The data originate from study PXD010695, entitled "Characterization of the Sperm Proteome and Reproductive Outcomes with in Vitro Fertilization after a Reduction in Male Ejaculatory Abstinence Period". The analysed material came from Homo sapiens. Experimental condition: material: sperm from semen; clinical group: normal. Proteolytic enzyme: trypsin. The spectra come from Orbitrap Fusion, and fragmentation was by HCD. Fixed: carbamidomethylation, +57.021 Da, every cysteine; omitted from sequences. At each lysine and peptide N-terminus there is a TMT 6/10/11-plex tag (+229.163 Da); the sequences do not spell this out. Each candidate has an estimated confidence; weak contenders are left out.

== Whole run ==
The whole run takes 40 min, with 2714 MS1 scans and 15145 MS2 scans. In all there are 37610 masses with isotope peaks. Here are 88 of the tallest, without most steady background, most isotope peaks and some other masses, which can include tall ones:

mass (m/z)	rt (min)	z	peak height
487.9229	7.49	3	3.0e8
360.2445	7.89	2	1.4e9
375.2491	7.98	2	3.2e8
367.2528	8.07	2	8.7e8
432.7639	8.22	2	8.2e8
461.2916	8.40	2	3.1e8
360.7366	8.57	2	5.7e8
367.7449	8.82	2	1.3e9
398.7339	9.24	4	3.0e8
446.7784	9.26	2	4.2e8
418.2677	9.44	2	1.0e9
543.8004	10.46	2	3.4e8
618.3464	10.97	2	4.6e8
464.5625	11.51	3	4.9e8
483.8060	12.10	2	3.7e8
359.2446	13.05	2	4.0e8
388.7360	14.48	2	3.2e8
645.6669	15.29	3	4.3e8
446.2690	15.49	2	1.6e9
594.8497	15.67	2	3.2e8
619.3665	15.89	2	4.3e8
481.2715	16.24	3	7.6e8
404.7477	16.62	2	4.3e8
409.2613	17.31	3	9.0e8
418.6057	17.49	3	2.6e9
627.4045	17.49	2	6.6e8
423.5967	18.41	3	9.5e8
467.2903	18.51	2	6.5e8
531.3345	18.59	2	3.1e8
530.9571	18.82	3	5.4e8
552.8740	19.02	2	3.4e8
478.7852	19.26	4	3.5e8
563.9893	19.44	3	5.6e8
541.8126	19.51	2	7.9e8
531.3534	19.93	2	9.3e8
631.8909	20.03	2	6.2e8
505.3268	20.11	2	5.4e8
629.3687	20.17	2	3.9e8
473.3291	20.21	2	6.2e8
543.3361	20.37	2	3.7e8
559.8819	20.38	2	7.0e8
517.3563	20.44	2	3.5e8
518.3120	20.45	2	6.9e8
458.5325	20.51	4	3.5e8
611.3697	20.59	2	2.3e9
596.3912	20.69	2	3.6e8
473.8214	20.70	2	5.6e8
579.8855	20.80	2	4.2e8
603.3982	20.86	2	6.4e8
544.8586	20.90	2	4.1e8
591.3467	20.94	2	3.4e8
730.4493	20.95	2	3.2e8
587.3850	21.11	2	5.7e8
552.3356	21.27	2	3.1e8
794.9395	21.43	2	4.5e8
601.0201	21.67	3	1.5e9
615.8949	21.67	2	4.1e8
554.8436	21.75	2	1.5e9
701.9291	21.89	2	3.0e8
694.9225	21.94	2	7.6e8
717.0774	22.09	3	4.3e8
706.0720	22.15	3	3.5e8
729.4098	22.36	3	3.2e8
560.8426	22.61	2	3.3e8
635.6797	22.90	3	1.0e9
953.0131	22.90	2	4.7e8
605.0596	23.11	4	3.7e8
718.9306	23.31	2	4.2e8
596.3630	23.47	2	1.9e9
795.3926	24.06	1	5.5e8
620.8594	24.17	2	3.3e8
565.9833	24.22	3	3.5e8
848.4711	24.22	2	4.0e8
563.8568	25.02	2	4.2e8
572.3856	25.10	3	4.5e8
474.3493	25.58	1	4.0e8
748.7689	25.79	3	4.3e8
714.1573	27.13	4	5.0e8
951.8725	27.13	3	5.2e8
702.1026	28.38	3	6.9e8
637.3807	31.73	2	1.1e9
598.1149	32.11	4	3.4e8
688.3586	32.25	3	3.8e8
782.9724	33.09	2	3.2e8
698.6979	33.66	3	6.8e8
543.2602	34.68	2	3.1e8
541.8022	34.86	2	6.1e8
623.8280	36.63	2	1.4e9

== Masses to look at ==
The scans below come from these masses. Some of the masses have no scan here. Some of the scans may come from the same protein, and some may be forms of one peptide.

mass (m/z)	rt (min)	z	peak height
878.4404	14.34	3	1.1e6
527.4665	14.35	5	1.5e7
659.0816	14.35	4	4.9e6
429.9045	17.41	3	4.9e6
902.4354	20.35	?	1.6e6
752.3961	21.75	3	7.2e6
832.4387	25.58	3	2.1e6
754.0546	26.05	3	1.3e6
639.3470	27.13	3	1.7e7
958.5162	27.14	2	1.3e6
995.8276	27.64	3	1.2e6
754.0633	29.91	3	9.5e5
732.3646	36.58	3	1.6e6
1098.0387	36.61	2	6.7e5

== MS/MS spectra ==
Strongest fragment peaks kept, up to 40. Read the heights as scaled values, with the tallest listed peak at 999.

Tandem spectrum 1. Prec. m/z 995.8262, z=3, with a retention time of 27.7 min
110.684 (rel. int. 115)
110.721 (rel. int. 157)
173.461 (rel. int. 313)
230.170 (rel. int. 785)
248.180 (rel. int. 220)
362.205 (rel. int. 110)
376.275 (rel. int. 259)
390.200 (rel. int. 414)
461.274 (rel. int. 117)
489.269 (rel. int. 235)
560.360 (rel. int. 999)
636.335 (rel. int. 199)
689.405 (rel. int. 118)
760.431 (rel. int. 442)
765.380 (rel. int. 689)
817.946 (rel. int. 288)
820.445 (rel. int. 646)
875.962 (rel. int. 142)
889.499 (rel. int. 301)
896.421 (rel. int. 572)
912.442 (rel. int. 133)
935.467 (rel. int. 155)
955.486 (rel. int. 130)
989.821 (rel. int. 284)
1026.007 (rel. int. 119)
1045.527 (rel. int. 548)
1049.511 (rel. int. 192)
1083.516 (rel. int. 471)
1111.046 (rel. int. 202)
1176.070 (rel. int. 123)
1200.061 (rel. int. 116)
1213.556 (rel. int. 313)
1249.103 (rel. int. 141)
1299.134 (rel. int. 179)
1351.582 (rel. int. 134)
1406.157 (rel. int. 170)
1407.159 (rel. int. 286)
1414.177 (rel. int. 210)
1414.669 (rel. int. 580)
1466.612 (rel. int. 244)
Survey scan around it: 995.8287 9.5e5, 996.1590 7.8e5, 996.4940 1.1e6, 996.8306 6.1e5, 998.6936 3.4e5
Assigned peaks: whole tag = 230.17, a1 = 362.21, y1 = 376.28, b1 = 390.20, a2 = 461.27, b2 = 489.27, y3 = 560.36, b3 = 636.34, y4 = 689.41, y9(2+) = 760.43, b4 = 765.38, y10(2+) = 817.95, y5 = 820.45, b5 = 896.42, b11(2+) = 912.44, y6 = 935.47, precursor-H2O(3+) = 989.82, b13(2+) = 1026.01, y14(2+) = 1045.53, y7 = 1049.51, b14(2+) = 1083.52, y15(2+) = 1111.05, b16(2+) = 1213.56, y17(2+) = 1249.10, b9 = 1351.58, b10 = 1466.61
Plausible peptides:
  CVFEMPNEN[Deamidated]DKLNDMEPSK - 0.90
  CVFEMPN[Deamidated]ENDKLNDMEPSK - 0.10
From: Vesicle-associated membrane protein-associated protein A (VAPA, Q9P0L0)

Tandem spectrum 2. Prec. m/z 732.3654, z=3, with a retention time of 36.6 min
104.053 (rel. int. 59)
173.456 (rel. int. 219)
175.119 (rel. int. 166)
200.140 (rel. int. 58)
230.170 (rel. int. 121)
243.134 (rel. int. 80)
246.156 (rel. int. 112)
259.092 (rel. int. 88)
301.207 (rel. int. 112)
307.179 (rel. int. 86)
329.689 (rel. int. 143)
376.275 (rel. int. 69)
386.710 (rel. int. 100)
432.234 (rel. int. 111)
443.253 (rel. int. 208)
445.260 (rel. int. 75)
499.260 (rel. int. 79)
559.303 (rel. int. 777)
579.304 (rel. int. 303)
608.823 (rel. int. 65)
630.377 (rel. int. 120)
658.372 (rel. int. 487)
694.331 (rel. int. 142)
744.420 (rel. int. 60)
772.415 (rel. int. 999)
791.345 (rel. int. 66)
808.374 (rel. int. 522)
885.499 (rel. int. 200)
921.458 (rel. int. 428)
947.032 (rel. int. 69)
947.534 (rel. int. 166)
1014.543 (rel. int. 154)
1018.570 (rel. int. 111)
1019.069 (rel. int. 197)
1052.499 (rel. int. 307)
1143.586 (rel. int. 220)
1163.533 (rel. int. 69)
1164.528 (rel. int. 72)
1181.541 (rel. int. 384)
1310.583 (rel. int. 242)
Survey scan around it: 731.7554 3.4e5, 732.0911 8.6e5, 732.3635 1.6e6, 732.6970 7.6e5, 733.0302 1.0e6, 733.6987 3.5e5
Assigned peaks: immonium M = 104.05, y1 = 175.12, whole tag = 230.17, internal-LE = 243.13, y2 = 246.16, internal-EE = 259.09, y3 = 432.23, b3 = 445.26, b4 = 559.30, y4 = 579.30, a5 = 630.38, b5 = 658.37, y5 = 694.33, a6 = 744.42, b6 = 772.42, y6-NH3 = 791.35, y6 = 808.37, b7 = 885.50, y7 = 921.46, b8 = 1014.54, y8 = 1052.50, b9 = 1143.59, y9-H2O = 1163.53, y9-H2O isotope = 1164.53, y9 = 1181.54, y10 = 1310.58
Plausible peptides:
  TGGNVNLEEMLNDFWAR - 0.99
From: Glypican-6 (GPC6, Q9Y625)

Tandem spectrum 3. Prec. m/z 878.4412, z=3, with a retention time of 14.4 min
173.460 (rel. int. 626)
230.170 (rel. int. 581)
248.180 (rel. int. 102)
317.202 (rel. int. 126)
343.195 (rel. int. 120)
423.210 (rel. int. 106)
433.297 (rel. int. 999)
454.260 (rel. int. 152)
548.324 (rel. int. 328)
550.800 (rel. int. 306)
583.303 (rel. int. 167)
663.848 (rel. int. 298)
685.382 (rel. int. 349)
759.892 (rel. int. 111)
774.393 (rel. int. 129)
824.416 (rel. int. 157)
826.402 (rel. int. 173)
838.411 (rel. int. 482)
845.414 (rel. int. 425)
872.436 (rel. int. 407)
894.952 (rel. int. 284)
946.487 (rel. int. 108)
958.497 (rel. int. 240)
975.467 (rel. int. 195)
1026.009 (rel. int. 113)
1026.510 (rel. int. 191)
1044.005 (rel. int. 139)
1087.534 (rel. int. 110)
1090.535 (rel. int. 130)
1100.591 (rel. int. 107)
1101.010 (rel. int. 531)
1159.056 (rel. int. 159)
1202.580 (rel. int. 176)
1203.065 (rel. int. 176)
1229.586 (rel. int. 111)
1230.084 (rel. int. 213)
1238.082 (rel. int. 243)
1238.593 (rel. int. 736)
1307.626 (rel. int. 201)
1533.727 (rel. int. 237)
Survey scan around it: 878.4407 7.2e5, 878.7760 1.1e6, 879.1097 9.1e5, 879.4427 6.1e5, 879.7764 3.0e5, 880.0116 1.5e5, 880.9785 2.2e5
Assigned peaks: whole tag = 230.17, b1 = 317.20, y4(2+) = 343.20, y5(2+) = 423.21, y2 = 433.30, b2 = 454.26, y3 = 548.32, b5(2+) = 550.80, b3 = 583.30, b7(2+) = 663.85, y4 = 685.38, b10(2+) = 838.41, y5 = 845.41, precursor-H2O(3+) = 872.44, b11(2+) = 894.95, y6 = 958.50, y13(2+) = 1026.01, y13(2+) isotope = 1026.51, y7 = 1087.53, y14(2+) = 1090.54, b5 = 1100.59, b14(2+) = 1101.01, y15(2+) = 1159.06, y9 = 1307.63, y11 = 1533.73
Plausible peptides:
  SHECKPEGYEICHDGK - 0.99
From: Serine/threonine-protein phosphatase with EF-hands 1 (PPEF1, O14829)

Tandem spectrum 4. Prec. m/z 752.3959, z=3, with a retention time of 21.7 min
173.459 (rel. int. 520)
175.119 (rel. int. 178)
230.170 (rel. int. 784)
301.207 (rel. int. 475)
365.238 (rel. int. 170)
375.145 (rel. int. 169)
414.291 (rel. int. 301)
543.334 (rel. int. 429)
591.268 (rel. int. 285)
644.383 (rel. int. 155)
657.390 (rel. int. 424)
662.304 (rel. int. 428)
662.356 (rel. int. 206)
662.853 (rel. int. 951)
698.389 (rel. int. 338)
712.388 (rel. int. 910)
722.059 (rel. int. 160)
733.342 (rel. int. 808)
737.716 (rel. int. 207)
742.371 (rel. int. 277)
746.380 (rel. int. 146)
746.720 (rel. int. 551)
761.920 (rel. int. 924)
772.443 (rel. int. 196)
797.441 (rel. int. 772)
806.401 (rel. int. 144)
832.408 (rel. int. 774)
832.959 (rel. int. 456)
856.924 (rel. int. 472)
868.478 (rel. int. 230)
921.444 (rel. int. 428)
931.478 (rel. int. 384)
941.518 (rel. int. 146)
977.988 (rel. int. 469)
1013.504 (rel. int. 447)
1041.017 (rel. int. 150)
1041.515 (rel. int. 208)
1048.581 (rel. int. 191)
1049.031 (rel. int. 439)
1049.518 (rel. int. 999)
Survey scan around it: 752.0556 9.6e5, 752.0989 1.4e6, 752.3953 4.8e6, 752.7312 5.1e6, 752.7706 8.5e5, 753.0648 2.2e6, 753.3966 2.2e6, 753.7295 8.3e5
Assigned peaks: y1 = 175.12, whole tag = 230.17, b1 = 301.21, y3-NH3 = 375.15, y5 = 591.27, y6 = 662.30, y7 = 733.34, y8 = 832.41, y9 = 931.48
Plausible peptides:
  ARAIETQCYVVAAAQCGR isolated at M+2 - 0.85
From: Deaminated glutathione amidase (NIT1, Q86X76)

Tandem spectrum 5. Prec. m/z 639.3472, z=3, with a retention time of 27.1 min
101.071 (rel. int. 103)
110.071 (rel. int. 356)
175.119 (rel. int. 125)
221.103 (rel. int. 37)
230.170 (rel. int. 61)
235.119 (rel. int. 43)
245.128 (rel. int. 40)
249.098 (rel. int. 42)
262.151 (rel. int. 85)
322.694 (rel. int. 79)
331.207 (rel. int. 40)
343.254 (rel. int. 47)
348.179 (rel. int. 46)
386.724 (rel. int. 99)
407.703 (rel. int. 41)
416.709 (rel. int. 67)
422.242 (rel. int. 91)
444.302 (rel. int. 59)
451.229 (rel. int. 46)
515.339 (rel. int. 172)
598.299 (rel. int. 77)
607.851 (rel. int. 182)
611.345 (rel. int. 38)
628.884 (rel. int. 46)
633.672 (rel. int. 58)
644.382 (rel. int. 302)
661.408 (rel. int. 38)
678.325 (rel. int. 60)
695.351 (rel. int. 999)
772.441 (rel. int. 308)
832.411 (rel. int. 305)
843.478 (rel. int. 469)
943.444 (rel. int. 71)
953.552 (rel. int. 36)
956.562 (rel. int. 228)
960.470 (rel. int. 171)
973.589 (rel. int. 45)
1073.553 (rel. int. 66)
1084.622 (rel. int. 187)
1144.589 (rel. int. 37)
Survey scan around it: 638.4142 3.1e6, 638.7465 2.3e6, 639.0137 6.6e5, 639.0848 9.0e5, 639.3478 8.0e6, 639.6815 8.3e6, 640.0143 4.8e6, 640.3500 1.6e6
Assigned peaks: immonium Q = 101.07, immonium H = 110.07, y1 = 175.12, whole tag = 230.17, internal-HP = 235.12, internal-PF = 245.13, b1 = 343.25, y5(2+) = 348.18, y6-H2O(2+) = 407.70, y6(2+) = 416.71, b2 = 444.30, y3 = 451.23, b3 = 515.34, y4 = 598.30, b9(2+) = 611.35, precursor-NH3(3+) = 633.67, b4 = 644.38, y5-NH3 = 678.33, y5 = 695.35, b5 = 772.44, y6 = 832.41, b6 = 843.48, y7-NH3 = 943.44, b7 = 956.56, y7 = 960.47, y8 = 1073.55, b8 = 1084.62, y9 = 1144.59
Plausible peptides:
  LTAEQALQHPFFER - 0.99
From: Phosphorylase b kinase gamma catalytic chain, liver/testis isoform (PHKG2, P15735)

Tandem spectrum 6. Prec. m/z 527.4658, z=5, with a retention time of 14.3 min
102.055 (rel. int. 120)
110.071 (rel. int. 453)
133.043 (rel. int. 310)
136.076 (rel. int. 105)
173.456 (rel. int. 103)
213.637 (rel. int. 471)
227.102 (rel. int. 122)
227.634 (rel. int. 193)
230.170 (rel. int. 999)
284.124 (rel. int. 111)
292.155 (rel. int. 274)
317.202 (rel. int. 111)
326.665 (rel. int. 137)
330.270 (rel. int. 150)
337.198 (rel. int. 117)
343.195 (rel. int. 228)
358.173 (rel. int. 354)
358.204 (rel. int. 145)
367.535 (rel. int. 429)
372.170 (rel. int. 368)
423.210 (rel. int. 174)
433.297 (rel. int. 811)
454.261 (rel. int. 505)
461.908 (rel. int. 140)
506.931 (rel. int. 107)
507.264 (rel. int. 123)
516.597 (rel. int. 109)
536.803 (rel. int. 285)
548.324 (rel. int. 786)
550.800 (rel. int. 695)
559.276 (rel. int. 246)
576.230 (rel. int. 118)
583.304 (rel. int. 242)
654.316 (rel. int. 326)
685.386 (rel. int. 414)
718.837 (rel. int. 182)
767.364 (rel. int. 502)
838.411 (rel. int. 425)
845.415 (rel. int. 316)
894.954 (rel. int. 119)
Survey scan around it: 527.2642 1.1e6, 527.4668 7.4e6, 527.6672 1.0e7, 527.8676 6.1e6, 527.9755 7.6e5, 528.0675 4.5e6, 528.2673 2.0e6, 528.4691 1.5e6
Same neutral mass as scan 3, at another charge and at about the same time. Recurring here: that scan's b10(2+), b11(2+), y2, y3, y4, y4(2+), y5 and y5(2+).
Assigned peaks: immonium E = 102.06, immonium H = 110.07, immonium C(cam) = 133.04, immonium Y = 136.08, internal-PE = 227.10, b2(2+) = 227.63, whole tag = 230.17, internal-PEG = 284.12, b3(2+) = 292.16, b1 = 317.20, y4(2+) = 343.20, b5(3+) = 367.54, b4(2+) = 372.17, y5(2+) = 423.21, y2 = 433.30, b2 = 454.26, b8(3+) = 461.91, y3 = 548.32, b5(2+) = 550.80, b10(3+) = 559.28, internal-PEGYE = 576.23, b3 = 583.30, y9(2+) = 654.32, y4 = 685.39, y10(2+) = 718.84, y11(2+) = 767.36, b10(2+) = 838.41, y5 = 845.42, b11(2+) = 894.95
Plausible peptides:
  SHECKPEGYEICHDGK - 0.99
From: Serine/threonine-protein phosphatase with EF-hands 1 (PPEF1, O14829)

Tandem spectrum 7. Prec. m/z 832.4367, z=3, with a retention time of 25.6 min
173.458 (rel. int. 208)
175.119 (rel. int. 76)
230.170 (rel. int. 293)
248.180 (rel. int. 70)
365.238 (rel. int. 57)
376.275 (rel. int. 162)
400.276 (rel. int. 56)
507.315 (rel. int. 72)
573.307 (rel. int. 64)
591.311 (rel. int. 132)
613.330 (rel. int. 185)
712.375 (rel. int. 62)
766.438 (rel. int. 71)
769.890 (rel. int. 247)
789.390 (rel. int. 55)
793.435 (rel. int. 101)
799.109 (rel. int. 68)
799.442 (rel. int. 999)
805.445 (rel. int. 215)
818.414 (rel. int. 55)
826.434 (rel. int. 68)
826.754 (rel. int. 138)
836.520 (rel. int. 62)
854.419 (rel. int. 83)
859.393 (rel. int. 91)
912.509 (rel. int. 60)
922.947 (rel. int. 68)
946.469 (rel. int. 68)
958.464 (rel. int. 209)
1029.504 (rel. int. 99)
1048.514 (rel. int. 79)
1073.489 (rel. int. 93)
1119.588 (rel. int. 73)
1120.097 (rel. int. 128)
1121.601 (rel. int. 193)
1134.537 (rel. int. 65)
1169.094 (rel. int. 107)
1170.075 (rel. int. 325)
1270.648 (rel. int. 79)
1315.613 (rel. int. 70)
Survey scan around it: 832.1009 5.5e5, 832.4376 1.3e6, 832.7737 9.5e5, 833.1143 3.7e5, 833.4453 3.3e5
Assigned peaks: whole tag = 230.17, y1 = 376.28, b2 = 400.28, y2 = 507.32, b9(2+) = 613.33, precursor-H2O(3+) = 826.43, precursor-NH3(3+) = 826.75, b6-NH3 = 836.52, y15(2+) = 1048.51, y8 = 1270.65
Plausible peptides:
  GLPTVRPCN[Deamidated]NYCLNVMK - 0.70
From: Glypican-6 (GPC6, Q9Y625), if the peptide is right

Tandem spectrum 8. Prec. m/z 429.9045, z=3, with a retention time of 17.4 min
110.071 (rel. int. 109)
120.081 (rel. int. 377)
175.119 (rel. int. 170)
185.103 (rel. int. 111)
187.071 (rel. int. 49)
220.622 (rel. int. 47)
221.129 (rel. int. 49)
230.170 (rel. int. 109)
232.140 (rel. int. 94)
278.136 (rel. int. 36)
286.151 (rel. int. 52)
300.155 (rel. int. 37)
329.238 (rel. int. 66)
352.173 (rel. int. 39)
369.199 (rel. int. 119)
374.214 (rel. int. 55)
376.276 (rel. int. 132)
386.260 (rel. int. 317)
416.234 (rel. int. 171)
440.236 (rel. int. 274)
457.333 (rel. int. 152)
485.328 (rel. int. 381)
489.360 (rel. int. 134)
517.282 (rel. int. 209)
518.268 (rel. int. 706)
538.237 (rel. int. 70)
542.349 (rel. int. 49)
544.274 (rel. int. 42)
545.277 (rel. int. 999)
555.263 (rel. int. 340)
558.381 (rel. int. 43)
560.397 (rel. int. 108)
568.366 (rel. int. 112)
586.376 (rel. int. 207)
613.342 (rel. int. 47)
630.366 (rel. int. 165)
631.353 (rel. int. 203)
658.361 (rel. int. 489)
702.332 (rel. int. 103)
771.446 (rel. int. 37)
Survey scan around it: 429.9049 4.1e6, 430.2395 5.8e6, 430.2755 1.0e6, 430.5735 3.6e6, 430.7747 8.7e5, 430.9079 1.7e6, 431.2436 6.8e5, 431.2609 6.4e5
Assigned peaks: immonium H = 110.07, immonium F = 120.08, y1 = 175.12, y3(2+) = 185.10, internal-N[Deamidated]A = 187.07, y4(2+) = 220.62, whole tag = 230.17, y2 = 232.14, y5(2+) = 278.14, b1 = 329.24, y3-NH3 = 352.17, y3 = 369.20, b2 = 386.26, y4 = 440.24, a3 = 457.33, b3 = 485.33, y5-NH3 = 538.24, y5 = 555.26, a4 = 558.38, b4-H2O = 568.37, b4 = 586.38, y6 = 702.33
Plausible peptides:
  VGVTFN[Deamidated]AHGR - 0.99
From: Serine/threonine-protein phosphatase with EF-hands 1 (PPEF1, O14829)

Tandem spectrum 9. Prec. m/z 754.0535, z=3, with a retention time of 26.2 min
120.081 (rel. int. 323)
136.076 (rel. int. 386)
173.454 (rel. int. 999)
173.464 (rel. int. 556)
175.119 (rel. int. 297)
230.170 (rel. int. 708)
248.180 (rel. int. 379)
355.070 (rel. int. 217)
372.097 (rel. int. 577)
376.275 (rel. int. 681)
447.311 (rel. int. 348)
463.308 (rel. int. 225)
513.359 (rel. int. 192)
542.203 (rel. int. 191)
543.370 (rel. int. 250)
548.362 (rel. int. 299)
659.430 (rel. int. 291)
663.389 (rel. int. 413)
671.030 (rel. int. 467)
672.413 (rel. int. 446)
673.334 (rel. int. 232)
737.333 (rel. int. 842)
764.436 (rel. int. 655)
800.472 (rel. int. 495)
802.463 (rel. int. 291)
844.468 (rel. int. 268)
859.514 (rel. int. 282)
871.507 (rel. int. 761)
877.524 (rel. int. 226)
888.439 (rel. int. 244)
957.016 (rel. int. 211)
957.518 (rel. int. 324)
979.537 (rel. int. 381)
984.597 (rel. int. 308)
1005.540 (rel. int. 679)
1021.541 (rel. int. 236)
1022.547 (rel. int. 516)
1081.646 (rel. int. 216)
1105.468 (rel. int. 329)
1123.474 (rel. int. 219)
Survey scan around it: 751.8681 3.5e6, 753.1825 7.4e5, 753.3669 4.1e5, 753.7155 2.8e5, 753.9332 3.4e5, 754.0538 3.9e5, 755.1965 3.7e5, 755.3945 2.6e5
Assigned peaks: immonium F = 120.08, whole tag = 230.17, y1 = 376.28, y2 = 447.31, y3 = 548.36, y4 = 663.39, b5-CH4SO = 673.33, b5 = 737.33, y5 = 764.44, y6-H2O = 859.51, y6 = 877.52, b9-H2O = 1105.47, b9 = 1123.47
Plausible peptides:
  M[Oxidation]SASDPN[Deamidated]SSIFLTDTAK - 0.90
From: Tryptophan--tRNA ligase, cytoplasmic (WARS1, P23381)

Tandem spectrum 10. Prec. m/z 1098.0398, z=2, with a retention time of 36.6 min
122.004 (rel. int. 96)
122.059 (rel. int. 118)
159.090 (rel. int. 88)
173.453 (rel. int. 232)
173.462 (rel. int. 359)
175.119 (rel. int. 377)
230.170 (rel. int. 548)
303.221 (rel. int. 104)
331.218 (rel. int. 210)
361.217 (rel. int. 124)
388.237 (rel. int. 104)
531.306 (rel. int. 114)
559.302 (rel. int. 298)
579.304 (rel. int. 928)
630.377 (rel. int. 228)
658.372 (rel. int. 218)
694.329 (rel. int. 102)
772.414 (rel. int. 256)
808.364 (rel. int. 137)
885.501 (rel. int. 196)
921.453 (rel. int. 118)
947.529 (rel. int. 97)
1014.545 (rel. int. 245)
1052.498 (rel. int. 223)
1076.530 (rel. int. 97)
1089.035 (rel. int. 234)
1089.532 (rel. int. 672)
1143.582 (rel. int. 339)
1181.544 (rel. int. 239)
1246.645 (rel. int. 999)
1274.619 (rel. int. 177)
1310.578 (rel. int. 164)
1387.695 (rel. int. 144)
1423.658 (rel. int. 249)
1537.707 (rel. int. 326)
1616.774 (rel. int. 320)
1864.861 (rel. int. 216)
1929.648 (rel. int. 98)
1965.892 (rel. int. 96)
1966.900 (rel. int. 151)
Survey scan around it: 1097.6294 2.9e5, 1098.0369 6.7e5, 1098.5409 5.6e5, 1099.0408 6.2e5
The same neutral mass as scan 2, at another charge and at about the same time. Recurring here: scan 2's y1, y4, y5, y6, y7, y8, y9 and y10.
Assigned peaks: immonium W = 159.09, y1 = 175.12, whole tag = 230.17, a1 = 303.22, b1 = 331.22, b2 = 388.24, a4 = 531.31, b4 = 559.30, y4 = 579.30, a5 = 630.38, b5 = 658.37, y5 = 694.33, b6 = 772.41, y6 = 808.36, b7 = 885.50, y7 = 921.45, b8 = 1014.55, y8 = 1052.50, precursor-H2O(2+) = 1089.04, precursor-NH3(2+) = 1089.53, b9 = 1143.58, y9 = 1181.54, b10 = 1274.62, y10 = 1310.58, b11 = 1387.70, y11 = 1423.66, y12 = 1537.71, b13 = 1616.77, y16 = 1864.86
Plausible peptides:
  TGGNVNLEEMLNDFWAR - 0.99
From: Glypican-6 (GPC6, Q9Y625)

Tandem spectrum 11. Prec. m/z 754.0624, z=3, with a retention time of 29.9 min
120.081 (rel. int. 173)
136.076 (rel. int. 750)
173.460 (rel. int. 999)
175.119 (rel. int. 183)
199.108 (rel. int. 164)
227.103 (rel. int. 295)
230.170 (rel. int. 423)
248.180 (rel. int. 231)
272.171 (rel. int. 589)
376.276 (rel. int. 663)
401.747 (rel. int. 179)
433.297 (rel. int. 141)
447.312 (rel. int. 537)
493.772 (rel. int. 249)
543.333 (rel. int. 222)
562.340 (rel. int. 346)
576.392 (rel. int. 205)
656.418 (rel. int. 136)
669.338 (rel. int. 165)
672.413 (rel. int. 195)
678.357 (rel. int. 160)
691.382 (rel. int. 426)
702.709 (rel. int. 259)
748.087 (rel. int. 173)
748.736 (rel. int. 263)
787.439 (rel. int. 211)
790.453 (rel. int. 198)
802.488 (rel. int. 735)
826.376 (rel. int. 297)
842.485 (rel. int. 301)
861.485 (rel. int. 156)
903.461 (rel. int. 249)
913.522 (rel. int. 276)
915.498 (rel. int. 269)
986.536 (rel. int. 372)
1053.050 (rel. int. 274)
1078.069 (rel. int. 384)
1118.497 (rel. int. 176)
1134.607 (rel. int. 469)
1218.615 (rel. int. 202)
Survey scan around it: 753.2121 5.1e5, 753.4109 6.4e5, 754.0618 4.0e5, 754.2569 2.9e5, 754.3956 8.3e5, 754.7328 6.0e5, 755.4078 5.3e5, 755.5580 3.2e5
Assigned peaks: immonium Y = 136.08, whole tag = 230.17, y1 = 376.28, y2 = 447.31, y3 = 562.34, b4 = 672.41, y4 = 691.38, b5 = 787.44, y5 = 790.45, y6 = 861.49, b6 = 915.50, b7 = 986.54, b9-H2O = 1218.62
Plausible peptides:
  DLTLDQAYSYAVEN[Deamidated]AK - 0.99
From: Tryptophan--tRNA ligase, cytoplasmic (WARS1, P23381)

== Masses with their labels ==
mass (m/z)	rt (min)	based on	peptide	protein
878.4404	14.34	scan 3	SHECKPEGYEICHDGK	PPEF1
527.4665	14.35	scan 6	SHECKPEGYEICHDGK	PPEF1
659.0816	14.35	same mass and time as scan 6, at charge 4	SHECKPEGYEICHDGK	PPEF1
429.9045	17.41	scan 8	VGVTFN[Deamidated]AHGR	PPEF1
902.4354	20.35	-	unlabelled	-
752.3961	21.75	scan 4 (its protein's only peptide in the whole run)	ARAIETQCYVVAAAQCGR isolated at M+2	NIT1 (rests on one peptide)
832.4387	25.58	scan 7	GLPTVRPCN[Deamidated]NYCLNVMK (uncertain)	GPC6, if the peptide is right
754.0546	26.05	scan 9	M[Oxidation]SASDPN[Deamidated]SSIFLTDTAK	WARS1
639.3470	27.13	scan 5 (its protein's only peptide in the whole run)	LTAEQALQHPFFER	PHKG2 (rests on one peptide)
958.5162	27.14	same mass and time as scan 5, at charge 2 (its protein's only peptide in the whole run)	LTAEQALQHPFFER	PHKG2 (rests on one peptide)
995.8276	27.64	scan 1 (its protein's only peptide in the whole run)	CVFEMPNEN[Deamidated]DKLNDMEPSK (site uncertain)	VAPA (rests on one peptide)
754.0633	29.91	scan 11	DLTLDQAYSYAVEN[Deamidated]AK	WARS1
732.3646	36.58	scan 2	TGGNVNLEEMLNDFWAR	GPC6
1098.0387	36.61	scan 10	TGGNVNLEEMLNDFWAR	GPC6

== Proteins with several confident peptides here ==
- Scans 3, 6 and 8: 2 peptides of Serine/threonine-protein phosphatase with EF-hands 1 (PPEF1, O14829). These scans cover residues 328-337 and 402-417 of its 653 residues.
- Scans 9 and 11: 2 peptides of Tryptophan--tRNA ligase, cytoplasmic (WARS1, P23381). These scans cover residues 205-220 and 350-366 of its 471 residues.